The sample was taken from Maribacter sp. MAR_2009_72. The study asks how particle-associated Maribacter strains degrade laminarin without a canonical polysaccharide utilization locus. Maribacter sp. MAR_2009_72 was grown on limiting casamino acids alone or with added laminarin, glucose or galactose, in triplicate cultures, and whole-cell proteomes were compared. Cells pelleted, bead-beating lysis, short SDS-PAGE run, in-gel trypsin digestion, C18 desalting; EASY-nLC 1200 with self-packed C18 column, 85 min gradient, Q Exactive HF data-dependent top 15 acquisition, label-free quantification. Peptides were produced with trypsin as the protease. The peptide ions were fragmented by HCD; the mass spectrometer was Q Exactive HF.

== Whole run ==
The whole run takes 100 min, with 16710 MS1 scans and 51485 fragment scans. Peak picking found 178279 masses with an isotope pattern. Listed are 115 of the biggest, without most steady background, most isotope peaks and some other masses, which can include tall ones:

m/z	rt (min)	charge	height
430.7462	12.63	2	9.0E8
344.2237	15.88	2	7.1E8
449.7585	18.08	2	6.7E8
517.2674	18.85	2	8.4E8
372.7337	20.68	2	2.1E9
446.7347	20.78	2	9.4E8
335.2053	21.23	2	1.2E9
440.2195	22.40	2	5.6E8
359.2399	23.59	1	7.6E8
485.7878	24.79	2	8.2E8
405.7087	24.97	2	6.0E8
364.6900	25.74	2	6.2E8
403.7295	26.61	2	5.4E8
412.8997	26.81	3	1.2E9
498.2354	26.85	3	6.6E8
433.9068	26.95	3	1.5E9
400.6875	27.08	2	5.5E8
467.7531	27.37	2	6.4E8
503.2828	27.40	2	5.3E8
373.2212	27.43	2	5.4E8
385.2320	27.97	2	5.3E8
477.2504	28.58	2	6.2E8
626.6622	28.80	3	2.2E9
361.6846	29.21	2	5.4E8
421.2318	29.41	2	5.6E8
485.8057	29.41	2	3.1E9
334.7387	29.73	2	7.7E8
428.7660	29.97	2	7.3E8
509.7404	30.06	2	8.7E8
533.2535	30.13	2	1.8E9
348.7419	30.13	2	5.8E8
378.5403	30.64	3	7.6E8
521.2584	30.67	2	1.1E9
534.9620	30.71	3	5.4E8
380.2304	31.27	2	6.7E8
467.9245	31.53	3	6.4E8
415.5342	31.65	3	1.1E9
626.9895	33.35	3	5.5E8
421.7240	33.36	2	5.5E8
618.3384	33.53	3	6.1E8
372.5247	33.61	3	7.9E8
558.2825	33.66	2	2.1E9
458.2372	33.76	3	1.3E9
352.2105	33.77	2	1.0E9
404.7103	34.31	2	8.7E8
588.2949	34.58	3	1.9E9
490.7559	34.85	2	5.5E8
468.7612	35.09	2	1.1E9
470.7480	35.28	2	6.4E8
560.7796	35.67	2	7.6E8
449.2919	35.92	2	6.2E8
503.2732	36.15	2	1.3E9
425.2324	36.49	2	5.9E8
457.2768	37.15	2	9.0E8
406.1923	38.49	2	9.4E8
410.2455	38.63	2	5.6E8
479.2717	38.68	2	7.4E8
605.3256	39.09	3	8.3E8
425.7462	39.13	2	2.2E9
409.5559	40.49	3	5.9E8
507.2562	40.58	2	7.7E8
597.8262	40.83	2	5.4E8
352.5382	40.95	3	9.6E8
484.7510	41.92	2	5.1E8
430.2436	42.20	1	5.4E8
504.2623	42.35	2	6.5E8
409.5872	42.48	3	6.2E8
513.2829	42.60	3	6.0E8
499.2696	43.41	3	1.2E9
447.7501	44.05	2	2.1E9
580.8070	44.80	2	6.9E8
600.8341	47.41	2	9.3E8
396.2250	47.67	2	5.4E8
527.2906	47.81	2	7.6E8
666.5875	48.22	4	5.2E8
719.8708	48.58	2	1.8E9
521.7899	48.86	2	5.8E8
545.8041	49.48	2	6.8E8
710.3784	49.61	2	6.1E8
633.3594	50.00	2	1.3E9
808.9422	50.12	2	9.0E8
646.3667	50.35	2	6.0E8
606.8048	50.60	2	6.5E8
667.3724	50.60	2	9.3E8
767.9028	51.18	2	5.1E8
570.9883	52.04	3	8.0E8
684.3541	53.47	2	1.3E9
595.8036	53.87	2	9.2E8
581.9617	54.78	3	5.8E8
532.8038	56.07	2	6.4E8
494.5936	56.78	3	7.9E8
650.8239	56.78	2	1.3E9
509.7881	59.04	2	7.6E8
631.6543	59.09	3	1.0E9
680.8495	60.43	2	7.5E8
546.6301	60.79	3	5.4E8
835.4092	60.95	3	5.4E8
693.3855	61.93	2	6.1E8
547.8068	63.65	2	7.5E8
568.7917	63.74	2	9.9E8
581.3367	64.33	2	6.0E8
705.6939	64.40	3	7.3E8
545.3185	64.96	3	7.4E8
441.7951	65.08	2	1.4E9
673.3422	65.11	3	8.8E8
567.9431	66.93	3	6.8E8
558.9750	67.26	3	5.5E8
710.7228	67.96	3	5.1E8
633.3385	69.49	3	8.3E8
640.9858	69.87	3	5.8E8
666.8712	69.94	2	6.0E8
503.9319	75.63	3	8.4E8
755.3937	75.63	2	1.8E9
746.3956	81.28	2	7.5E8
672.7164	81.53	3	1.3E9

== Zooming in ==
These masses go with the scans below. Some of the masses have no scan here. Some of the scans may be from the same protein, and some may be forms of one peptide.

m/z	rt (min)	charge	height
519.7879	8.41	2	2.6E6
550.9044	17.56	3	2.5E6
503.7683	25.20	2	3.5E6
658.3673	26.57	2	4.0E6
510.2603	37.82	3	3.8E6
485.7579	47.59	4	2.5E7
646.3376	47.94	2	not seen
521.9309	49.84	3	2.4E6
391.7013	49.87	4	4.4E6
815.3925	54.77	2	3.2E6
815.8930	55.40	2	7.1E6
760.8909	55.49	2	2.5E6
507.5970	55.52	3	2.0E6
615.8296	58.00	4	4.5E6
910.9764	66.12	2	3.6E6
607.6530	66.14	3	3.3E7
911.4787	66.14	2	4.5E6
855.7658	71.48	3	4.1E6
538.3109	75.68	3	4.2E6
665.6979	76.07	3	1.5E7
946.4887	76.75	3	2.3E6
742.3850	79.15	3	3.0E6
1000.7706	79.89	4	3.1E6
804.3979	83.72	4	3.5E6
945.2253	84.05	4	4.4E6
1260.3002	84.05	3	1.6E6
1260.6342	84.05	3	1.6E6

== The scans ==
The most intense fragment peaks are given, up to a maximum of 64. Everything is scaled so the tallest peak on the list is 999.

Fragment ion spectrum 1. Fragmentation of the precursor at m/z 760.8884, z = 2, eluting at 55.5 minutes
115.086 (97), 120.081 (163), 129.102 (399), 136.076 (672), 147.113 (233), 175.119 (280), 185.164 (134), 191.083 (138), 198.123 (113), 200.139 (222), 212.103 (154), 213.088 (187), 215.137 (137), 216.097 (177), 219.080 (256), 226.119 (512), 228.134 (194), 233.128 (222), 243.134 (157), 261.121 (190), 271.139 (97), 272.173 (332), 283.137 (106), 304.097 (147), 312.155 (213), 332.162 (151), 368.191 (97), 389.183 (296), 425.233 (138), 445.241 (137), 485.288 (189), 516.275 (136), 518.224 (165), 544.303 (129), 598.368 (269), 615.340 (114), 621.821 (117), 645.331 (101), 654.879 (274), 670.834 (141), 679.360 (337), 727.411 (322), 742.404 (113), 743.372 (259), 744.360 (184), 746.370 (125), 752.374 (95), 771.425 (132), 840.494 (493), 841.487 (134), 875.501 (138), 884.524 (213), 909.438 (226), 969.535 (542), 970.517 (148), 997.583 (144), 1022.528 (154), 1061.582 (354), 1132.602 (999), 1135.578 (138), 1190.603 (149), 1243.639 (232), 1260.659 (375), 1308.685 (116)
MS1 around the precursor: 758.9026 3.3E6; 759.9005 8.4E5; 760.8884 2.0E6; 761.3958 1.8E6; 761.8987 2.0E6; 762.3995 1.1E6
Annotated peaks:
y1 +R 175.119
y2 +P 272.173
y4 +NV 485.288
y5 +L 598.368
y6 +E 727.411
y7 +L 840.494
y8 +E 969.535
y9 +Y 1132.602
y10 +Q 1260.659
y11++ +P 679.360
b2 +YP 261.121
b3 +Q 389.183
y10-NH3 1243.639
a2 233.128
p-NH3++ 752.374
int. PQ-CO 198.123
int. LN-CO 200.139
int. EL-CO 215.137
int. PQ 226.119
int. LN 228.134
int. EL 243.134
int. PQYE 518.224
imm. Y 136.076
Likeliest peptide: YPQYELELNVPR (85%); alternatively YPQYELEINVPR (15%)
I/L variants: identical fragment masses.

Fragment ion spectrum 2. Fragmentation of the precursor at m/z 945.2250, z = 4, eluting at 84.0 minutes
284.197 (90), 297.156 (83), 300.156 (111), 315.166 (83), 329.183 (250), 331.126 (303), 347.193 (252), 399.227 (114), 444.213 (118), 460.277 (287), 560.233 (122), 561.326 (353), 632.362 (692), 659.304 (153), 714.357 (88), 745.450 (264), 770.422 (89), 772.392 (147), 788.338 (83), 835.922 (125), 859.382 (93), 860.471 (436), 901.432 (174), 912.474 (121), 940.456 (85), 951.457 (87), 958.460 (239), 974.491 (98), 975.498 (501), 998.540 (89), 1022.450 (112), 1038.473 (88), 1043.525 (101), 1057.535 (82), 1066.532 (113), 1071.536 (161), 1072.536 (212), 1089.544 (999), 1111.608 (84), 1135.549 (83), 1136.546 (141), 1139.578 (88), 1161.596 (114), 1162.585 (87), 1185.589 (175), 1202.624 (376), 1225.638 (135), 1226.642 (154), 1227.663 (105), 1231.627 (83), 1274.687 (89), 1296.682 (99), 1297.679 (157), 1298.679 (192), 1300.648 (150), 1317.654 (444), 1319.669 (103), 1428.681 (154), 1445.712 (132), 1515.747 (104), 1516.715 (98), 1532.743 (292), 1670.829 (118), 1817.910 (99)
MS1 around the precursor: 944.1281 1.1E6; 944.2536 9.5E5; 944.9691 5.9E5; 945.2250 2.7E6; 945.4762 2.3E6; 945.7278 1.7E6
Annotated peaks:
y3 +EAK 347.193
y4 +L 460.277
y5 +T 561.326
y6 +A 632.362
y7 +I 745.450
y8 +D 860.471
y9 +D 975.498
y10 +N 1089.544
y11 +L 1202.624
y12 +D 1317.654
y13 +Q 1445.712
y14 +S 1532.743
b3 +VLA 284.197
b4 +D 399.227
b6 +ME 659.304
b7 +L 772.392
b8 +E 901.432
b9 +G 958.460
b10 +I 1071.536
b11 +N 1185.589
b12 +L 1298.679
b15 +DKE 1670.829
b15++ 835.922
b16 +F 1817.910
b19++ +LNS 1066.532
b27++ 1516.715
y3-H2O 329.183
y12-NH3 1300.648
y13-NH3 1428.681
y13-H2O++ 714.357
b19-H2O++ 1057.535
int. LNS-H2O 297.156
int. LAD 300.156
int. LNS 315.166
int. SQD 331.126
b10 13C 1072.536
Likeliest peptide: VLADMELEGINLDKEFLNSLSQDLNDDIATLEAK as its M+1 isotope (98%)

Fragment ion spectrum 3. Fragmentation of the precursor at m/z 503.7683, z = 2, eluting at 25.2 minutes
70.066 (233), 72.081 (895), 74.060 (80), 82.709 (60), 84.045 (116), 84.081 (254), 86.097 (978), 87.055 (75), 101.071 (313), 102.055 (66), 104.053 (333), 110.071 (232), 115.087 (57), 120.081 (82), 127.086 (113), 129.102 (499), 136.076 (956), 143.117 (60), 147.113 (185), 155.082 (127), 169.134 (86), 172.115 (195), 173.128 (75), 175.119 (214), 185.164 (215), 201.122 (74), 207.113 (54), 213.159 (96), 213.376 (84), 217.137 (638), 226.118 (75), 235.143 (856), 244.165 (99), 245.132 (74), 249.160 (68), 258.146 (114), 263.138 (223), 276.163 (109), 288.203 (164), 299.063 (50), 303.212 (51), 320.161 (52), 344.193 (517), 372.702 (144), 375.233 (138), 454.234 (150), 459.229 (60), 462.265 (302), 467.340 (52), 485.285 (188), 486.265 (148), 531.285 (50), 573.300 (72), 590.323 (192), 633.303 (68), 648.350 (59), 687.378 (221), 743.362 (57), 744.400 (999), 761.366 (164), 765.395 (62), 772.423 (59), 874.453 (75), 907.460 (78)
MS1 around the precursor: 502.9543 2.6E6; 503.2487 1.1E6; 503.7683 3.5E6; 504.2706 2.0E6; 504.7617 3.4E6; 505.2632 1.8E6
Annotated peaks:
y1 +R 175.119
y2 +T 276.163
y3 +V 375.233
y4 +S 462.265
y5 +Q 590.323
y6 +P 687.378
y6++ 344.193
y7 +G 744.400
y7++ 372.702
y8 +Y 907.460
y8++ 454.234
b2 +VY 263.138
b3 +G 320.161
y5-NH3 573.300
a2 235.143
int. GP-CO 127.086
int. GP 155.082
int. VT-CO 173.128
int. VT 201.122
int. PQ 226.118
imm. P 70.066
imm. V 72.081
imm. T 74.060
imm. Q-NH3 84.045
imm. Q 101.071
imm. Y 136.076
Likeliest peptide: VYGPQSVTR (99%)

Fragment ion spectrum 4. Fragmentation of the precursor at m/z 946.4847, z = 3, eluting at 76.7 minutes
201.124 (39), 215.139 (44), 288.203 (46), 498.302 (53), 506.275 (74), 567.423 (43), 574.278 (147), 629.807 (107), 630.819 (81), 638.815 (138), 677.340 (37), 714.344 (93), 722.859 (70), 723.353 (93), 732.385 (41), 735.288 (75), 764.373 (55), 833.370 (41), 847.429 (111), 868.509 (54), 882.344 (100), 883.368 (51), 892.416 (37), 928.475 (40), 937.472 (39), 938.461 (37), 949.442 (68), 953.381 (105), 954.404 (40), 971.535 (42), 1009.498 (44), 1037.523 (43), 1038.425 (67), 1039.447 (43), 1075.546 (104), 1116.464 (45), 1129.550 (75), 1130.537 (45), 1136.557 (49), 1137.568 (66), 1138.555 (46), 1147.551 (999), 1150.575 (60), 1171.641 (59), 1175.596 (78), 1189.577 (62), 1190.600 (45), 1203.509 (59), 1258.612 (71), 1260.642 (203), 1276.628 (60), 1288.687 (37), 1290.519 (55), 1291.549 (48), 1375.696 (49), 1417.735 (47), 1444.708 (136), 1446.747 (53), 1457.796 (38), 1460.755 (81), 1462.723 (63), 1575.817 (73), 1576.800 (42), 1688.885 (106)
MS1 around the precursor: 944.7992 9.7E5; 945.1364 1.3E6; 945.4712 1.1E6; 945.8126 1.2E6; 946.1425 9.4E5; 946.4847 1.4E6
Annotated peaks:
y4 506.275
y6 +GN 677.340
y7 +S 764.373
y8 +Q 892.416
y9 +G 949.442
y11 +PT 1147.551
y11++ 574.278
y12 +L 1260.642
y12++ 630.819
y14 +SI 1460.755
b4 498.302
b7 +FSD 847.429
b9 +VE 1075.546
b10 +N 1189.577
b11 +S 1276.628
b11++ 638.815
b12 +V 1375.696
b13 +S 1462.723
b14 +I 1575.817
b15 +L 1688.885
y11-H2O 1129.550
y11-NH3 1130.537
b8-H2O 928.475
b11-H2O 1258.612
b11-H2O++ 629.807
b13-H2O 1444.708
b13-H2O++ 722.859
b13-NH3++ 723.353
int. SI 201.124
Likeliest peptide: RIIDFSDVENSVSILPTGQSGNPFSR as its M+2 isotope (99%)

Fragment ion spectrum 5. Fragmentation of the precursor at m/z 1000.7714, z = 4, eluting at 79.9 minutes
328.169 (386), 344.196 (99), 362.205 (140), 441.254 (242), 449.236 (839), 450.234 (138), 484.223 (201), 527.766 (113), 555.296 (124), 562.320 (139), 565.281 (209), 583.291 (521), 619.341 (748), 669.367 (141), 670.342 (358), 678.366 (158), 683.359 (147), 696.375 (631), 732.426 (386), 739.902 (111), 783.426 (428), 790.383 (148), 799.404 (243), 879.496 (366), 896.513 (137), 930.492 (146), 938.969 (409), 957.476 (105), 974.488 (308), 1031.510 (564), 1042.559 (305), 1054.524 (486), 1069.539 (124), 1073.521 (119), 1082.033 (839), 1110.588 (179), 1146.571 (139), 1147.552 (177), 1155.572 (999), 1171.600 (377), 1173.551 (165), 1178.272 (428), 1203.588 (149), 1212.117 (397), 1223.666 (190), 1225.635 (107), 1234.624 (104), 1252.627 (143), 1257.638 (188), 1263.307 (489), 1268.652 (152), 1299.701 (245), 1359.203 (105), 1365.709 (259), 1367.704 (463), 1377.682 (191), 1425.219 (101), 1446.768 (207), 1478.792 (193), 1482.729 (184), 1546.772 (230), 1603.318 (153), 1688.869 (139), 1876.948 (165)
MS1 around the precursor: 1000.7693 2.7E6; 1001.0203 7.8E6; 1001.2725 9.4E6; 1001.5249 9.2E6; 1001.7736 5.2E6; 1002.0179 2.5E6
Annotated peaks:
y3 +QSK 362.205
y4 +S 449.236
y5 +I 562.320
y6 +G 619.341
y7 +L 732.426
y8 +F 879.496
y9 +Y 1042.559
y10 +E 1171.600
y11 +K 1299.701
y12 +F 1446.768
y14 +NQ 1688.869
y16++ +GM 938.969
y17++ +A 974.488
y18++ +N 1031.510
y19++ +T 1082.033
y20++ +F 1155.572
y21++ +L 1212.117
y22++ +L 1268.652
y24++ +PT 1367.704
y25++ +D 1425.219
y26++ +D 1482.729
y27++ +K 1546.772
y28++ +I 1603.318
y31+++ +PMV 1178.272
y34+++ +PSA 1263.307
b7 696.375
y3-H2O 344.196
y19-NH3++ 1073.521
y20-H2O++ 1146.571
y21-NH3++ 1203.588
b7-H2O 678.366
int. PMV 328.169
int. PMVI 441.254
int. PSAPM 484.223
int. PSAPMV 583.291
Likeliest peptide: IVPSAPMVIKDDPTLLFTNAGMNQFKEYFLGISQSK (99%)

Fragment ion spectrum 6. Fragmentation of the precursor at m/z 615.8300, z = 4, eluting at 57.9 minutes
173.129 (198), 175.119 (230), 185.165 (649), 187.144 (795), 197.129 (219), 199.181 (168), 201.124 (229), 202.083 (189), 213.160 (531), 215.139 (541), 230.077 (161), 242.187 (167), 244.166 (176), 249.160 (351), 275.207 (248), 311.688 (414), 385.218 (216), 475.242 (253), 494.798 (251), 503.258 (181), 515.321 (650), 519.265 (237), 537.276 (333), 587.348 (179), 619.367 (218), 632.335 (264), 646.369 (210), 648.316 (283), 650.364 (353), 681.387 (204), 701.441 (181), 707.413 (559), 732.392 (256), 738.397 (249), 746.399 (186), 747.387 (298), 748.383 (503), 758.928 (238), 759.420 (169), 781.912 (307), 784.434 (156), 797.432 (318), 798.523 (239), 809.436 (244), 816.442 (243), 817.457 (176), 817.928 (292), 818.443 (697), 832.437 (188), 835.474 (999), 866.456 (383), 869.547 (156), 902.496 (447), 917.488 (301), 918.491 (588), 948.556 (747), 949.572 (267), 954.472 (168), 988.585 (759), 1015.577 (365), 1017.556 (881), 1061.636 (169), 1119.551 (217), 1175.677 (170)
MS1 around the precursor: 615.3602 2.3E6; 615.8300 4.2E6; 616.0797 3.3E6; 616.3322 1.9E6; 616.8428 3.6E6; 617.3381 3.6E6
Annotated peaks:
y2 +KK 275.207
y6 707.413
y7 +Q 835.474
y8 +I 948.556
y9 +L 1061.636
y10 +N 1175.677
y12++ +AD 681.387
y13++ +N 738.397
y14++ +S 781.912
y15++ +T 832.437
b5 537.276
b6 +I 650.364
b7 +F 797.432
y7-H2O 817.457
y7-NH3 818.443
b5-H2O 519.265
Likeliest peptide: LGQHTIFTSNADNLIQSMTLKK (99%)

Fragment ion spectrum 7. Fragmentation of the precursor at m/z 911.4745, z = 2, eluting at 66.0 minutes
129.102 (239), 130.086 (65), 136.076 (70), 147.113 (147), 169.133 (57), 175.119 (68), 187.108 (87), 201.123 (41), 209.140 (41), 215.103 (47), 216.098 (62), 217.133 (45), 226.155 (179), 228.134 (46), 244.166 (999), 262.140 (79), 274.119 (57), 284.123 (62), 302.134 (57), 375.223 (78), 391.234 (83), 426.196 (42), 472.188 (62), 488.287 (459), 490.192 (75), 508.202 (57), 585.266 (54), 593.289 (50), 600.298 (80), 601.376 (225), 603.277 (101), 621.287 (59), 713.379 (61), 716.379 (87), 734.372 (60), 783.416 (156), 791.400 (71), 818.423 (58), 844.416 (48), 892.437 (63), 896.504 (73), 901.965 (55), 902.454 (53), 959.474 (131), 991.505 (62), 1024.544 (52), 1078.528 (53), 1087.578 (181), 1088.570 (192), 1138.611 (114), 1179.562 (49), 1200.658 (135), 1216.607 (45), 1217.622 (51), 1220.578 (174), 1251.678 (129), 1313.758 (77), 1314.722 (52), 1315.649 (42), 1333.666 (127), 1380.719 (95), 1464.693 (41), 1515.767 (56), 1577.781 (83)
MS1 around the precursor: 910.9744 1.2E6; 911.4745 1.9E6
Annotated peaks:
y1 +K 147.113
y2 +P 244.166
y3 +F 391.234
y4 +P 488.287
y5 +I 601.376
y8 +END 959.474
y9 +K 1087.578
y10 +L 1200.658
y11 +L 1313.758
b5 508.202
b6 +L 621.287
b7 +L 734.372
b9 +KE 991.505
b11 +ND 1220.578
b12 +I 1333.666
b14 +PF 1577.781
y1-H2O 129.102
y1-NH3 130.086
y2-H2O 226.155
y12-NH3++ 713.379
b3-H2O 274.119
b5-H2O 490.192
b6-H2O 603.277
b12-H2O 1315.649
a6 593.289
p-H2O++ 901.965
p-NH3++ 902.454
Likeliest peptide: GSFSELLKENDIPFPK as its M+1 isotope (99%)

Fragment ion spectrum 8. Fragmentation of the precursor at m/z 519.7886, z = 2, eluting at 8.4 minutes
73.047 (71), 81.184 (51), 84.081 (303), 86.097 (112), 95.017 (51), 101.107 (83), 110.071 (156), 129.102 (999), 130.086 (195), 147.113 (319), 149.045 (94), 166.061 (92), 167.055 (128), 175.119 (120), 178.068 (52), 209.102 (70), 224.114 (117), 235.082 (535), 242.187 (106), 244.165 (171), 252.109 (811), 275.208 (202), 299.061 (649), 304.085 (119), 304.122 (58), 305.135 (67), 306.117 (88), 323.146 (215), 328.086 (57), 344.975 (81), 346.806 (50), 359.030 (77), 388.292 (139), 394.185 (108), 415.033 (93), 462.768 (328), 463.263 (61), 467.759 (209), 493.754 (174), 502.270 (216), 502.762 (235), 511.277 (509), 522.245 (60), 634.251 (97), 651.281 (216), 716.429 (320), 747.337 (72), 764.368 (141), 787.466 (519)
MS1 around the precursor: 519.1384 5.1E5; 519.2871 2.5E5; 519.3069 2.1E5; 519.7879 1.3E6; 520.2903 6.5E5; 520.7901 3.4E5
Annotated peaks:
y1 +K 147.113
y2 +K 275.208
y3 +L 388.292
y6 +AQE 716.429
y7 +A 787.466
y8++ +H 462.768
b2 +NH 252.109
b3 +A 323.146
b4 +A 394.185
b5 +Q 522.245
b6 +E 651.281
b7 +L 764.368
y1-H2O 129.102
y1-NH3 130.086
b2-NH3 235.082
b3-H2O 305.135
b3-NH3 306.117
b6-NH3 634.251
b7-NH3 747.337
a2 224.114
p-NH3++ 511.277
int. HA 209.102
int. LK 242.187
imm. K-NH3 84.081
imm. L/I 86.097
imm. K 101.107
imm. H 110.071
Likeliest peptide: NHAAQELKK (99%)

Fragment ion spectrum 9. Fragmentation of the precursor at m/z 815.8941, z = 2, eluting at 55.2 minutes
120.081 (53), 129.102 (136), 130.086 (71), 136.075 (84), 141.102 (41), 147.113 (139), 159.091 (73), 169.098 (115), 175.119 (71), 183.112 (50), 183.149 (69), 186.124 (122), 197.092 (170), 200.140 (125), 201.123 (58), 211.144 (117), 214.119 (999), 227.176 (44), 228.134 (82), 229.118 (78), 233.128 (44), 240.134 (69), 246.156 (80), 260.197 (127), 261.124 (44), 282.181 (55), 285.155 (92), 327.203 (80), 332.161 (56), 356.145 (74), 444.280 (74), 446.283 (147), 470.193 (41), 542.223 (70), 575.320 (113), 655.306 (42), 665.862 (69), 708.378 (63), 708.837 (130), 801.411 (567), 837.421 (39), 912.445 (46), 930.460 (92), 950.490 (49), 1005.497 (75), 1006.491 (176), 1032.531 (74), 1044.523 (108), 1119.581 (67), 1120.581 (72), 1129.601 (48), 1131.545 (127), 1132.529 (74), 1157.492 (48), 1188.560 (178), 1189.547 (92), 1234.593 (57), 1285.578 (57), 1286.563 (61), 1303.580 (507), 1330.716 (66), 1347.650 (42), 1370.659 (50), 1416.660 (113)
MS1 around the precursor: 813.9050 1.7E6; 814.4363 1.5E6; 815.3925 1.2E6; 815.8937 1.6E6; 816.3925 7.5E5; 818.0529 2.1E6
Annotated peaks:
y1 +K 147.113
y2 +I 260.197
y3 +W 446.283
y4 +E 575.320
y6 +PE 801.411
y7 +E 930.460
y9 +SN 1131.545
y10 +G 1188.560
y11 +N(+0.98) 1303.580
y12 +L 1416.660
y12++ 708.837
b2 +VN 214.119
b3 +L 327.203
y1-H2O 129.102
y1-NH3 130.086
y7-H2O 912.445
y11-H2O 1285.578
y11-NH3 1286.563
b2-NH3 197.092
a2 186.124
int. NL-CO 200.140
int. LN(+0.98)-CO 201.123
int. NL 228.134
int. LN(+0.98) 229.118
int. EPE 356.145
int. PEEW 542.223
int. PEEWI 655.306
imm. W 159.091
Likeliest peptide: VNLN(+0.98)GSNEPEEWIK as its M+1 isotope (85%)

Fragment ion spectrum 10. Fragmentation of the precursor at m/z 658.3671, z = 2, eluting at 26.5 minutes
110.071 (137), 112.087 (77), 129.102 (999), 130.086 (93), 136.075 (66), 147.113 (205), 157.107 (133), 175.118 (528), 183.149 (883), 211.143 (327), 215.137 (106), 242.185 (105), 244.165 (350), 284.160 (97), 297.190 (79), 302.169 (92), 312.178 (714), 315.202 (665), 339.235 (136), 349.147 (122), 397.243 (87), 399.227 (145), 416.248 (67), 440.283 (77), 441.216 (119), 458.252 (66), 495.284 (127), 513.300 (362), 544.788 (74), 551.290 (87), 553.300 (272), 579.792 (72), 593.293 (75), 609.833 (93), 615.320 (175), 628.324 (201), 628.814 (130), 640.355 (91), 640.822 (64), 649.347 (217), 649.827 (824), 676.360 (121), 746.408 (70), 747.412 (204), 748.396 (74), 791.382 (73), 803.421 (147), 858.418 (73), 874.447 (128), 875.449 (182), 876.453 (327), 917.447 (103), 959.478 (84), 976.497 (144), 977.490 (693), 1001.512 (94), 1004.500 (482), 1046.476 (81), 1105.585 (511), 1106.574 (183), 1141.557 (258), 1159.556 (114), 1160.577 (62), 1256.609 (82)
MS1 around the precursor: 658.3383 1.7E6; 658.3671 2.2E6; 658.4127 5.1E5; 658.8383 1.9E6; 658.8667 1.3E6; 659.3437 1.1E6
Annotated peaks:
y1 +K 147.113
y3 +PA 315.202
y4 +T 416.248
y5 +P 513.300
y6 +Y 676.360
y7 +A 747.412
y8 +E 876.453
y9 +T 977.490
y10 +K 1105.585
y10++ 553.300
y11++ +I 609.833
b2 +PI 211.143
b3 +K 339.235
b4 +T 440.283
b6 +EA 640.355
b7 +Y 803.421
b9 +PT 1001.512
y1-H2O 129.102
y1-NH3 130.086
y3-H2O 297.190
y4-NH3 399.227
y5-H2O 495.284
y8-H2O 858.418
y9-H2O 959.478
y10-NH3++ 544.788
b6-NH3++ 312.178
a2 183.149
p-H2O++ 649.347
int. IK 242.185
imm. Y 136.075
Likeliest peptide: PIKTEAYPTPAK (99%)

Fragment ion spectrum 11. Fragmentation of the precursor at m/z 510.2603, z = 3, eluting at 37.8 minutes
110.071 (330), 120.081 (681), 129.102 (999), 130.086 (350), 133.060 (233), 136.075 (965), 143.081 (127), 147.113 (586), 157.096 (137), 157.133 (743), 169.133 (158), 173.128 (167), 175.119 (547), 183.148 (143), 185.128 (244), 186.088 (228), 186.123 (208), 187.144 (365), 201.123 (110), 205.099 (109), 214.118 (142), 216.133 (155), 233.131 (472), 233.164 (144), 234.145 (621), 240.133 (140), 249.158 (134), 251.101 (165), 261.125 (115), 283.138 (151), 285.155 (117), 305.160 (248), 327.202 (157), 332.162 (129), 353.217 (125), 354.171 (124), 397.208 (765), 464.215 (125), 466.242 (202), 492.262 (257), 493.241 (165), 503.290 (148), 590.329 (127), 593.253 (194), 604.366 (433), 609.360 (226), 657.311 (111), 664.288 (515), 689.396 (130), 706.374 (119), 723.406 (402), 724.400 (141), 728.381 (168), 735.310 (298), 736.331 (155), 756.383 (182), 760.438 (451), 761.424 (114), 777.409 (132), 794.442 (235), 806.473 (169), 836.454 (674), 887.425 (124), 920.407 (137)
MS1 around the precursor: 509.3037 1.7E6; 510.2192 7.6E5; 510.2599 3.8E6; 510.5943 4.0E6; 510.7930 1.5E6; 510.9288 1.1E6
Annotated peaks:
y1 +K 147.113
y2 +S 234.145
y3 +Y 397.208
y5 +VL 609.360
y6 +N 723.406
y7 +A 794.442
b4 464.215
b5 +E 593.253
b6 +A 664.288
b9 +AAN 920.407
y1-H2O 129.102
y1-NH3 130.086
y2-H2O 216.133
y6-NH3 706.374
y7-NH3 777.409
b3-H2O 283.138
int. AAA 214.118
int. ANV 285.155
int. NVL 327.202
imm. Y 136.075
Likeliest peptide: GDKYEAAANVLYSK (99%)

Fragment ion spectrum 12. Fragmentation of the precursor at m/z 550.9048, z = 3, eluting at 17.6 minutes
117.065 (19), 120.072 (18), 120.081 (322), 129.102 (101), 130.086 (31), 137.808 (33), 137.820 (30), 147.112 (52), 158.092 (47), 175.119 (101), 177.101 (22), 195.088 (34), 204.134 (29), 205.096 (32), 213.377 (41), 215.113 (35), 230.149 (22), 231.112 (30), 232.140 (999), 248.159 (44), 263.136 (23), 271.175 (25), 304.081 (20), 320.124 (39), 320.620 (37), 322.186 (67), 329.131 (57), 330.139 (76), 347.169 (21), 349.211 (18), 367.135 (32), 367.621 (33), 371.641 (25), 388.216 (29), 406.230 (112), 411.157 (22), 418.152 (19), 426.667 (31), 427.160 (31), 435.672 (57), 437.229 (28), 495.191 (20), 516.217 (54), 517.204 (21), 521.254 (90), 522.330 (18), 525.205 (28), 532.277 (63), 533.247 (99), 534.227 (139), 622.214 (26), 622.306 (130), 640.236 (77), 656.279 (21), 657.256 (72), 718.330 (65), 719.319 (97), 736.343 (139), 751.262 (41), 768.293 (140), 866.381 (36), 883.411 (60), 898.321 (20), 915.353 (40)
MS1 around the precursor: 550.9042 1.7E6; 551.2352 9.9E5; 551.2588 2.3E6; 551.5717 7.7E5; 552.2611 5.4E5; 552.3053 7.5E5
Annotated peaks:
y1 +K 147.112
y2 +T 248.159
y3 +T 349.211
y4 +G 406.230
y5 +D 521.254
y6 +T 622.306
y7 +N 736.343
y8 +F 883.411
b4 411.157
b5 +N 525.205
b6 +D 640.236
b6++ 320.620
b7 +Q 768.293
b8 +F 915.353
y1-H2O 129.102
y1-NH3 130.086
y2-H2O 230.149
y4-H2O 388.216
y7-H2O 718.330
y7-NH3 719.319
y8-NH3 866.381
b6-H2O 622.214
b7-NH3 751.262
b8-NH3 898.321
a2 117.065
int. HND 367.135
int. HNDQ 495.191
imm. F 120.081
Likeliest peptide: GSEHNDQFNTDGTTK (99%)

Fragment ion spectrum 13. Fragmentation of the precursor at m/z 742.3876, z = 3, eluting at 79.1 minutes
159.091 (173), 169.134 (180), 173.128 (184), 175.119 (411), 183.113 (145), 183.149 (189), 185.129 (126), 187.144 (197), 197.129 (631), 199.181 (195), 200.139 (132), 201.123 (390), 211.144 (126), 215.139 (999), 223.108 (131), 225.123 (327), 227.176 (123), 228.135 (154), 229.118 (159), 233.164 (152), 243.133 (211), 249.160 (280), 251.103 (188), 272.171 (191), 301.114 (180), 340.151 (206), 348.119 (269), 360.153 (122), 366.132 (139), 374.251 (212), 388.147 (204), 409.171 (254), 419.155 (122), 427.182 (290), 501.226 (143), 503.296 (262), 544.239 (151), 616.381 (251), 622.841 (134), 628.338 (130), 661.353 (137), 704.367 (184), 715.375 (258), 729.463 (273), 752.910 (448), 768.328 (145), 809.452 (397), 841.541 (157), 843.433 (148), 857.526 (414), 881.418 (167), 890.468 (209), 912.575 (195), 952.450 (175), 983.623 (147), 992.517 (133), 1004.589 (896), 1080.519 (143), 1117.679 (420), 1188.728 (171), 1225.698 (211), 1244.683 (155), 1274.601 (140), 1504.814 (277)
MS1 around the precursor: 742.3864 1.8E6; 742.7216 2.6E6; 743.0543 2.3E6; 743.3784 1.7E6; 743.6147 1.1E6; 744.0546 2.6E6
Annotated peaks:
y1 +R 175.119
y3 +AK 374.251
y4 +E 503.296
y5 +L 616.381
y6 +L 729.463
y7 +Q 857.526
y8 +F 1004.589
y9 +L 1117.679
y13 1504.814
y13++ 752.910
y14++ +I 809.452
b2 +EI 243.133
b2-H2O 225.123
b3-H2O 340.151
b4-H2O 427.182
a2 215.139
int. IS-CO 173.128
int. IS-H2O 183.113
int. AL 185.129
int. LL-CO 199.181
int. AK 200.139
int. IS 201.123
int. SY-CO 223.108
int. LL 227.176
int. ID 229.118
int. SY 251.103
int. DNA 301.114
int. DSY-H2O 348.119
int. DSY 366.132
int. SDNA 388.147
Likeliest peptide: EIDSYISDNALFQLLEAKR (99%)

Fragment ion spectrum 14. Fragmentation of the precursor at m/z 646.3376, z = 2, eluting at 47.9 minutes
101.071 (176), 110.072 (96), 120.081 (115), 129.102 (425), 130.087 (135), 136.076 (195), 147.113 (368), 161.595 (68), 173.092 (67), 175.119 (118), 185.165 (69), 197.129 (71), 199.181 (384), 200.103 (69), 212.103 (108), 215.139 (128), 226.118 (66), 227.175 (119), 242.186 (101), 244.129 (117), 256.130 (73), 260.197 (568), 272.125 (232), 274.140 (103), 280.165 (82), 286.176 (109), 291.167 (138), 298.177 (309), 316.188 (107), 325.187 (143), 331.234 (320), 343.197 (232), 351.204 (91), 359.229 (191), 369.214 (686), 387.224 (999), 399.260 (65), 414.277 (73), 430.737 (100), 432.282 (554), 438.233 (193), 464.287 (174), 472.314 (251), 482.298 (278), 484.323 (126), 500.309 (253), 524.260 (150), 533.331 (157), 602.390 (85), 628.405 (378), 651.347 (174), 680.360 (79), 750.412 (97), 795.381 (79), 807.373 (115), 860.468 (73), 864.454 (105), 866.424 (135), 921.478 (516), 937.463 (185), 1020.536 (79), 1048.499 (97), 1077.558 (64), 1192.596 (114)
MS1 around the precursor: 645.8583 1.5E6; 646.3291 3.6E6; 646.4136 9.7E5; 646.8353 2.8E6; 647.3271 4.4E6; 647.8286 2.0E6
Annotated peaks:
y1 +K 147.113
y3 +GS 291.167
y4 +F 438.233
y6 +NV 651.347
y7 +V 750.412
y8 +N 864.454
y9 +G 921.478
y10 +V 1020.536
y11 +G 1077.558
y12 +D 1192.596
b3 +VDG 272.125
y1-H2O 129.102
y1-NH3 130.087
y3-NH3 274.140
a3 244.129
imm. F 120.081
Likeliest peptide: VDGVGNVNVFGSK (99%)

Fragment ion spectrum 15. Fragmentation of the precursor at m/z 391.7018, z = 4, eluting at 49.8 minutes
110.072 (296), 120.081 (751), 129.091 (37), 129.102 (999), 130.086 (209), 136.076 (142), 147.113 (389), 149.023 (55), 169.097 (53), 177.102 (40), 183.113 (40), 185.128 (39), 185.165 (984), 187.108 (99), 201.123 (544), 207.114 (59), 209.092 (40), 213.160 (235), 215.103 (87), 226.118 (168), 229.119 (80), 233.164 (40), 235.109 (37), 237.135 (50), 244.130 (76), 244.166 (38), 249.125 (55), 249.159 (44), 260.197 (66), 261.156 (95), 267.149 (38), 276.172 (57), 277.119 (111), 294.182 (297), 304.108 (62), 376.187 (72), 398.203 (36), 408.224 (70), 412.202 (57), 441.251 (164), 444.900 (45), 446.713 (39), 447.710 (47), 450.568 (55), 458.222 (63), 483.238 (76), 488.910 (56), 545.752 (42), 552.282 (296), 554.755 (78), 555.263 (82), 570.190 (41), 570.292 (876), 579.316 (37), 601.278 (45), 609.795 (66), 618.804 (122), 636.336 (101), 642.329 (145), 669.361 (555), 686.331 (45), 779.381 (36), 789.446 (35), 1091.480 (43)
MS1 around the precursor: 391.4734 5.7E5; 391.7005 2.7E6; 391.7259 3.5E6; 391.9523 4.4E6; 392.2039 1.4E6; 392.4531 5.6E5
Annotated peaks:
y1 +K 147.113
y2 +N 261.156
y3 +F 408.224
y5 +SF 642.329
y6 +H 779.381
y7++ +D 447.710
y9++ +DV 554.755
y10++ +K 618.804
y11+++ +I 450.568
y12+++ +D 488.910
b2 +VD 215.103
y1-H2O 129.102
y1-NH3 130.086
y2-NH3 244.130
y9-NH3 1091.480
y9-H2O++ 545.752
y10-H2O++ 609.795
a2 187.108
imm. H 110.072
imm. F 120.081
Likeliest peptide: VDIKDVDHSFFNK (99%)

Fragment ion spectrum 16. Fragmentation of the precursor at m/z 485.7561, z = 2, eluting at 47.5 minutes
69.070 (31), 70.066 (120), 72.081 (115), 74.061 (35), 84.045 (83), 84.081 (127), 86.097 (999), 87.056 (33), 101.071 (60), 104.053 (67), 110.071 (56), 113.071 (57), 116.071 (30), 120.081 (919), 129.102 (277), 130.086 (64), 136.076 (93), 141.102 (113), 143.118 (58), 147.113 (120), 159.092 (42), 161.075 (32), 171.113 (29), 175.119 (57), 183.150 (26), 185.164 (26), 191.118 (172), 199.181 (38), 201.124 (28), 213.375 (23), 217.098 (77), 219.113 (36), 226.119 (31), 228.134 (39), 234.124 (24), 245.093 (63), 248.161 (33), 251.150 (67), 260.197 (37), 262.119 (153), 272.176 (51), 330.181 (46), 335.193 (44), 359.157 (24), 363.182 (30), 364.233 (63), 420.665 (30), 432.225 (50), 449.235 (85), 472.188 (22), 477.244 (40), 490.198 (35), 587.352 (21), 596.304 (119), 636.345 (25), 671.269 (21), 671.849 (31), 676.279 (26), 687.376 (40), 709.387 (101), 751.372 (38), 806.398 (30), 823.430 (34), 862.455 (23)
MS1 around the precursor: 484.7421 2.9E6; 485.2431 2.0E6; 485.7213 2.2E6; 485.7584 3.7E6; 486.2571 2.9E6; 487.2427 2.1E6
Annotated peaks:
y1 +K 147.113
y2 +T 248.161
y3 +S 335.193
y4 +N 449.235
y5 +F 596.304
y6 +L 709.387
y7 +N 823.430
b2 +FN 262.119
y1-H2O 129.102
y1-NH3 130.086
b2-NH3 245.093
a2 234.124
p-NH3++ 477.244
int. NL 228.134
imm. T 74.061
imm. K-NH3 84.081
imm. L/I 86.097
imm. N 87.056
imm. F 120.081
Likeliest peptide: FNLFNSTK (90%)

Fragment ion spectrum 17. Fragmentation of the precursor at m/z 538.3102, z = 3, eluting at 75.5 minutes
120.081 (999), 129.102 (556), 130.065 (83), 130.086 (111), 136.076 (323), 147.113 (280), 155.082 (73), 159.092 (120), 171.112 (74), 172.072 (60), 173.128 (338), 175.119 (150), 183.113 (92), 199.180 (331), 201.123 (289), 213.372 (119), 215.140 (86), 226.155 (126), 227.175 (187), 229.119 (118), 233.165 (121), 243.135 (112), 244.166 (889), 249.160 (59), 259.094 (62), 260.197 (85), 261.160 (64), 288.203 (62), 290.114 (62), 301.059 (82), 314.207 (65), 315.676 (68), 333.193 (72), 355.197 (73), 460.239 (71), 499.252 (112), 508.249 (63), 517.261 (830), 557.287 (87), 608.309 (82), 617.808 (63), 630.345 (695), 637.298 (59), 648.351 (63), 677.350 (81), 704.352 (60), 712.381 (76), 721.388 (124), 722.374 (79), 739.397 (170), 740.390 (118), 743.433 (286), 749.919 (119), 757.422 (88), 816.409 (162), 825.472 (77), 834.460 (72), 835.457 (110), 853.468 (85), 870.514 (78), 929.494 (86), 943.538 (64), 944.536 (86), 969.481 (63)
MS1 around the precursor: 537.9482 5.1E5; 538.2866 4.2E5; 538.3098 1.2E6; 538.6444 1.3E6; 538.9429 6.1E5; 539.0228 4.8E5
Annotated peaks:
y1 +K 147.113
y2 +P 244.166
y4 +SE 460.239
y5 +G 517.261
y6 +L 630.345
y6++ 315.676
y7 +L 743.433
y9 +SI 943.538
b2 +LL 227.175
b5 +ENS 557.287
y1-H2O 129.102
y1-NH3 130.086
y2-H2O 226.155
y3-H2O 355.197
y5-H2O 499.252
b7-H2O 739.397
b8-NH3 853.468
a2 199.180
int. LG 171.112
int. SL-CO 173.128
int. SL-H2O 183.113
int. SL 201.123
int. LE-CO 215.140
int. LE 243.135
int. LSI 314.207
Likeliest peptide: LLENSLSILLGSEPK (95%); alternatively LIENSLSLILGSEPK (5%)
I/L variants: identical fragment masses.

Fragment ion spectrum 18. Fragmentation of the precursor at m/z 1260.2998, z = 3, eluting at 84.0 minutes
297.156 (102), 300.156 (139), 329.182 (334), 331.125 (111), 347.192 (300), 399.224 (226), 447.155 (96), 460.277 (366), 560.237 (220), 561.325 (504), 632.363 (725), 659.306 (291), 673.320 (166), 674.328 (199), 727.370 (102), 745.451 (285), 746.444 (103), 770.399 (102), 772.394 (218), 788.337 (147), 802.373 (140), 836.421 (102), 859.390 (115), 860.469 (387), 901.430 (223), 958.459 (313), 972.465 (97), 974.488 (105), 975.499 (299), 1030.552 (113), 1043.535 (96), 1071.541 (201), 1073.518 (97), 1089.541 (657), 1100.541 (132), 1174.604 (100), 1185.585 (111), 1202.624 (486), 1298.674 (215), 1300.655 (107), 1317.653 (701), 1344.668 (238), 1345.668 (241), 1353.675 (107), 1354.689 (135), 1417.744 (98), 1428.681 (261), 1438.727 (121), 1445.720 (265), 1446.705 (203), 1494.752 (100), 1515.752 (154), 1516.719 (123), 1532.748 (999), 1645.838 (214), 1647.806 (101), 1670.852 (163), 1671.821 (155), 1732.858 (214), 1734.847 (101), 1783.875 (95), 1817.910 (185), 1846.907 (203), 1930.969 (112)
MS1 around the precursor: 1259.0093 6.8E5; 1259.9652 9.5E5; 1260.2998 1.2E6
Annotated peaks:
y3 +EAK 347.192
y4 +L 460.277
y5 +T 561.325
y6 +A 632.363
y7 +I 745.451
y8 +D 860.469
y9 +D 975.499
y10 +N 1089.541
y11 +L 1202.624
y12 +D 1317.653
y13 +Q 1445.720
y14 +S 1532.748
y15 +L 1645.838
y16 +S 1732.858
y17 +N 1846.907
y24++ 1353.675
y26++ +GI 1438.727
b4 399.224
b6 +ME 659.306
b7 +L 772.394
b8 +E 901.430
b9 +G 958.459
b10 +I 1071.541
b11 +N 1185.585
b12 +L 1298.674
b15 +DKE 1670.852
b16 +F 1817.910
b17 +L 1930.969
b24++ 1344.668
b27++ +NDD 1516.719
y3-H2O 329.182
y13-NH3 1428.681
y27-NH3++ 1494.752
int. LAD 300.156
int. SQD 331.125
int. ADME 447.155
Likeliest peptide: VLADMELEGINLDKEFLNSLSQDLNDDIATLEAK as its M+2 isotope (99%)

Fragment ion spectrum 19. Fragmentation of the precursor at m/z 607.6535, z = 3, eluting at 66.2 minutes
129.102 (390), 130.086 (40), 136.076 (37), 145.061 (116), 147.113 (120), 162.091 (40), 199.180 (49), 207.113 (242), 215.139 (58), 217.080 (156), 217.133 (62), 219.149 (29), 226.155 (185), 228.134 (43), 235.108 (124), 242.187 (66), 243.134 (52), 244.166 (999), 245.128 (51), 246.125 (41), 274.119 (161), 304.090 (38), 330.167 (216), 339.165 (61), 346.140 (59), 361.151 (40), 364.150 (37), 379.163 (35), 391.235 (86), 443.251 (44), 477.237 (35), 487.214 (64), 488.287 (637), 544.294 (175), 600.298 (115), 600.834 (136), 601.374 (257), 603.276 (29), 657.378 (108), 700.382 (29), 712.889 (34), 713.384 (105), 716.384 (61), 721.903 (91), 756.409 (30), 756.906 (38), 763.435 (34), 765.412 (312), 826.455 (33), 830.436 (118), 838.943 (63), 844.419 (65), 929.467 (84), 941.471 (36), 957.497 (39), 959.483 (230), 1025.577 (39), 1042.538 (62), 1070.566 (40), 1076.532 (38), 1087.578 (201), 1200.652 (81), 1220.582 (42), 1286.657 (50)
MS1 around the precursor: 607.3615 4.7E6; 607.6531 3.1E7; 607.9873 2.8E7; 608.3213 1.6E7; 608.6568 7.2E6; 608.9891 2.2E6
Annotated peaks:
y1 +K 147.113
y2 +P 244.166
y3 +F 391.235
y4 +P 488.287
y5 +I 601.374
y7 +ND 830.436
y8 +E 959.483
y9 +K 1087.578
y9++ 544.294
y10 +L 1200.652
y10++ 600.834
y11++ +L 657.378
y12++ +E 721.903
y13++ +S 765.412
y14++ +F 838.943
b2 +GS 145.061
b4 +FS 379.163
b11 1220.582
y1-H2O 129.102
y1-NH3 130.086
y2-H2O 226.155
y8-H2O 941.471
y9-NH3 1070.566
y12-H2O++ 712.889
y12-NH3++ 713.384
y13-H2O++ 756.409
y13-NH3++ 756.906
b3-H2O 274.119
b4-H2O 361.151
b6-H2O 603.276
int. SF-CO 207.113
int. EL-CO 215.139
int. SE 217.080
int. PF-CO 217.133
int. SF 235.108
int. LK 242.187
int. EL 243.134
int. PF 245.128
int. SEL 330.167
int. FSE-H2O 346.140
int. FSE 364.150
int. SELL 443.251
int. FSEL 477.237
int. KEND 487.214
Likeliest peptide: GSFSELLKENDIPFPK (99%)

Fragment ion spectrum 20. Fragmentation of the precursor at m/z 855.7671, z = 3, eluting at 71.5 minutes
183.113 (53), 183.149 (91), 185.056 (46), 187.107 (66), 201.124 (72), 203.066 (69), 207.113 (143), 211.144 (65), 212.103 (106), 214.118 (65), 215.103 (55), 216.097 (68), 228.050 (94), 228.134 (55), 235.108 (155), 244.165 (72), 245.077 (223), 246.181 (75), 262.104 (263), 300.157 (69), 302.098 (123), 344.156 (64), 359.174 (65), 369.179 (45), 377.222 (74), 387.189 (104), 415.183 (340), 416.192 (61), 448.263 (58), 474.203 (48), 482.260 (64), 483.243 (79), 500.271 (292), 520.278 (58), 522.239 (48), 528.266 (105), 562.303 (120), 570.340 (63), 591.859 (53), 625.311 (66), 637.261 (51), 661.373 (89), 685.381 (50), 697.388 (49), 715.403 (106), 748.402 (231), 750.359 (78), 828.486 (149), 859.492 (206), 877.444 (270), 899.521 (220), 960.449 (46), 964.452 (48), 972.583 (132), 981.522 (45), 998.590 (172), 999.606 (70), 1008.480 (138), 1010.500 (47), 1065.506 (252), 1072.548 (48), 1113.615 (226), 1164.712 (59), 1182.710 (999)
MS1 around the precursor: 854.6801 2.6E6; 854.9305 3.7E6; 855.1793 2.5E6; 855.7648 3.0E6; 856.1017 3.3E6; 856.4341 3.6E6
Annotated peaks:
y2 +NE 262.104
b7 715.403
b8 +L 828.486
b9 +A 899.521
b10 +V 998.590
b11 +D 1113.615
y2-NH3 245.077
b7-H2O 697.388
Likeliest peptide: LKGDLSTLAVDPNFYINSQQVNE (90%)
Probably co-isolated: LGEDIPIIGLTATATPK, 2+, precursor 855.49. Ions: y2 244.165, b3 300.157, b4 415.183, b5 528.266, y9 859.492, y12 1182.710

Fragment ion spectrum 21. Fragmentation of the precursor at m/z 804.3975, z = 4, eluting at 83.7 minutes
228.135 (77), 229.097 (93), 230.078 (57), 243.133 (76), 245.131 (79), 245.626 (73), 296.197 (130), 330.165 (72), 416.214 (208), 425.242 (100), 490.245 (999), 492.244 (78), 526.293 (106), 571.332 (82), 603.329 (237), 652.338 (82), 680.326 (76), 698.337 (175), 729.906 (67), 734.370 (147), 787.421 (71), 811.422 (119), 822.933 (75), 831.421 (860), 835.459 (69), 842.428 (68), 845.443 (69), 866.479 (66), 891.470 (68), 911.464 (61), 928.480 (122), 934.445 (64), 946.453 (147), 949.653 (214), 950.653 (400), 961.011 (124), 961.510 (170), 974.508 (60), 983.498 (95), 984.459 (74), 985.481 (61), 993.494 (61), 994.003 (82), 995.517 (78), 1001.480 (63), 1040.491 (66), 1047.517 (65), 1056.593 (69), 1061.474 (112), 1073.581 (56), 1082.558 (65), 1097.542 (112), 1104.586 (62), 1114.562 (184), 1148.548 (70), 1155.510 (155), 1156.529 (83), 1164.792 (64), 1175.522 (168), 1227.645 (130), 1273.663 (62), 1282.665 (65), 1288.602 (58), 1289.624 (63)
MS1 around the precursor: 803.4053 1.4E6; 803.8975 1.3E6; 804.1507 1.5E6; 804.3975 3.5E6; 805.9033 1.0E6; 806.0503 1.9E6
Annotated peaks: no assignments
Likeliest peptide: no reliable match

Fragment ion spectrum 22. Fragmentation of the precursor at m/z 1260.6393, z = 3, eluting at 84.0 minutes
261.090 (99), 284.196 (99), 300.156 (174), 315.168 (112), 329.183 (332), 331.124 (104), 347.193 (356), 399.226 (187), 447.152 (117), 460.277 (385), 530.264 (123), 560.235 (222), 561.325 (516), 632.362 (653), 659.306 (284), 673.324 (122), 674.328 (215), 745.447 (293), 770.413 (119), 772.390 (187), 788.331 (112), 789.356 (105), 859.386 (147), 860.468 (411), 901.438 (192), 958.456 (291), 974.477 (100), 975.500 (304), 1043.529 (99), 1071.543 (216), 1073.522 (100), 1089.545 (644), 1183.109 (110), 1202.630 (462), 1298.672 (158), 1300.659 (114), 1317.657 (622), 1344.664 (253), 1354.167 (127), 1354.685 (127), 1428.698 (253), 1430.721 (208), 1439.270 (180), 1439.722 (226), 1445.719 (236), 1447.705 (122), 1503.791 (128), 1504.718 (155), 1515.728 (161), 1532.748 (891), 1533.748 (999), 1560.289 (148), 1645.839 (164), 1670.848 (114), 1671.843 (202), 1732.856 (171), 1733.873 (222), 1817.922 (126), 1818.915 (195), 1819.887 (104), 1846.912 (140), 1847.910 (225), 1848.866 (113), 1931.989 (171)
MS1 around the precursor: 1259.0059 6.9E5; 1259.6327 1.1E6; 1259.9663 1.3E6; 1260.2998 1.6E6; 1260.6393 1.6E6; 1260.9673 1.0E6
Annotated peaks:
y3 +EAK 347.193
y4 +L 460.277
y5 +T 561.325
y6 +A 632.362
y7 +I 745.447
y8 +D 860.468
y9 +D 975.500
y10 +N 1089.545
y11 +L 1202.630
y12 +D 1317.657
y13 +Q 1445.719
y14 +S 1532.748
y15 +L 1645.839
y16 +S 1732.856
y17 +N(+0.98) 1847.910
y21++ 1183.109
y24++ +NLD 1354.167
y28++ 1560.289
b3 +VLA 284.196
b4 +D 399.226
b5 +M 530.264
b6 +E 659.306
b7 +L 772.390
b8 +E 901.438
b9 +G 958.456
b10 +I 1071.543
b12 +NL 1298.672
b15 +DKE 1670.848
b16 +F 1817.922
y3-H2O 329.183
y13-NH3 1428.698
y14-NH3 1515.728
y26-NH3++ 1430.721
int. ME 261.090
int. LAD 300.156
int. SQD 331.124
int. ADME 447.152
y14 13C 1533.748
b15 13C 1671.843
y16 13C 1733.873
b16 13C 1818.915
Likeliest peptide: VLADMELEGINLDKEFLN(+0.98)SLSQDLNDDIATLEAK as its M+2 isotope (50%); alternatively VLADMELEGINLDKEFLNSLSQDLNDDIATLEAK as its M+3 isotope (25%); alternatively VLADMELEGIN(+0.98)LDKEFLNSLSQDLNDDIATLEAK as its M+2 isotope (10%)
A deamidated peptide is hard to tell from a heavier isotope of the unmodified one.

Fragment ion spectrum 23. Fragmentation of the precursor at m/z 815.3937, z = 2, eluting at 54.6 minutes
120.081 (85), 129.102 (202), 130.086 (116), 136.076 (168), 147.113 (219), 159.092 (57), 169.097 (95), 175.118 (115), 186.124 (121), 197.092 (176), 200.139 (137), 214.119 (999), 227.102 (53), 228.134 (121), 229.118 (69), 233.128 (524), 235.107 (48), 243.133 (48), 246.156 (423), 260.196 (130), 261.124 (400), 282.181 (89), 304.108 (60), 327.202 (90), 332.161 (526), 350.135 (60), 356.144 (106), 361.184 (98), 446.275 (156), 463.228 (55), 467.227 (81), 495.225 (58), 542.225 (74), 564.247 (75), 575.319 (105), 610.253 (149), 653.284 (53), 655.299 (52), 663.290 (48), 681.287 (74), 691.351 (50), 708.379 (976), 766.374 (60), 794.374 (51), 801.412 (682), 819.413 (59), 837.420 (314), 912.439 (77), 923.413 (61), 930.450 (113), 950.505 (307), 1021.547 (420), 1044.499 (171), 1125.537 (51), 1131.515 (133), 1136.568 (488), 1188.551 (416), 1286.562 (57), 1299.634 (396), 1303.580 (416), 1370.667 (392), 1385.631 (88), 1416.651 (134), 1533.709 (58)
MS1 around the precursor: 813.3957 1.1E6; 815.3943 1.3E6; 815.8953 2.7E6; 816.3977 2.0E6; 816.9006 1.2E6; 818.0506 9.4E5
Annotated peaks:
y1 +K 147.113
y2 +I 260.196
y3 +W 446.275
y4 +E 575.319
y6 +PE 801.412
y7 +E 930.450
y8 +N 1044.499
y10 +GS 1188.551
y11 +N(+0.98) 1303.580
y12 +L 1416.651
b2 +VN 214.119
b3 +L 327.202
y1-H2O 129.102
y1-NH3 130.086
y7-H2O 912.439
y11-NH3 1286.562
b2-NH3 197.092
a2 186.124
int. EPE 356.144
int. PEEW 542.225
imm. W 159.092
Likeliest peptide: VNLN(+0.98)GSNEPEEWIK (99%)

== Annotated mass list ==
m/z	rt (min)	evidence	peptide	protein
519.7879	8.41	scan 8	NHAAQELKK	-
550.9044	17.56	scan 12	GSEHNDQFNTDGTTK	-
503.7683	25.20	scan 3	VYGPQSVTR	Efflux RND transporter permease subunit (A0ABU7IYJ2)
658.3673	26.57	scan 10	PIKTEAYPTPAK	-
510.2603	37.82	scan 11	GDKYEAAANVLYSK	-
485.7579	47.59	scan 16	FNLFNSTK	Efflux RND transporter permease subunit (A0ABU7IYJ2)
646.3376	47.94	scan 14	VDGVGNVNVFGSK	Efflux RND transporter permease subunit (A0ABU7IYJ2)
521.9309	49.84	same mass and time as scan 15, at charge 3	VDIKDVDHSFFNK	-
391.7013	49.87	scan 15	VDIKDVDHSFFNK	-
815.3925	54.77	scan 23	VNLN(+0.98)GSNEPEEWIK	-
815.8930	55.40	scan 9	VNLN(+0.98)GSNEPEEWIK as its M+1 isotope	-
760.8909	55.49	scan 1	YPQYELELNVPR	Efflux RND transporter permease subunit (A0ABU7IYJ2)
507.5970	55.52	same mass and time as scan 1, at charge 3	YPQYELELNVPR	Efflux RND transporter permease subunit (A0ABU7IYJ2)
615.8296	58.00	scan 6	LGQHTIFTSNADNLIQSMTLKK	-
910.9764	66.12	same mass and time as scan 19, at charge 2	GSFSELLKENDIPFPK	-
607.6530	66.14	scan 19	GSFSELLKENDIPFPK	-
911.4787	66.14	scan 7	GSFSELLKENDIPFPK as its M+1 isotope	-
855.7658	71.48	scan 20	LKGDLSTLAVDPNFYINSQQVNE	-
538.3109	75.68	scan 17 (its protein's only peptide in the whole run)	LLENSLSILLGSEPK	TolC family protein (A0ABU7IXB7) (rests on one peptide)
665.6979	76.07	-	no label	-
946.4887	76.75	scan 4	RIIDFSDVENSVSILPTGQSGNPFSR as its M+2 isotope	-
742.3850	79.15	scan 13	EIDSYISDNALFQLLEAKR	-
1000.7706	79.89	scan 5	IVPSAPMVIKDDPTLLFTNAGMNQFKEYFLGISQSK	-
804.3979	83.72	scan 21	no label	-
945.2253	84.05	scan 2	VLADMELEGINLDKEFLNSLSQDLNDDIATLEAK as its M+1 isotope	-
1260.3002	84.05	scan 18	VLADMELEGINLDKEFLNSLSQDLNDDIATLEAK as its M+2 isotope	-
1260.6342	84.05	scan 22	VLADMELEGINLDKEFLN(+0.98)SLSQDLNDDIATLEAK as its M+2 isotope (uncertain)	-

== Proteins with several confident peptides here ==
- Scans 1, 3, 14 and 16: 4 peptides of Efflux RND transporter permease subunit (V1I91_16215, A0ABU7IYJ2, Maribacter cobaltidurans). These scans cover residues 169-181, 722-733 and 808-824 of its 1046 residues.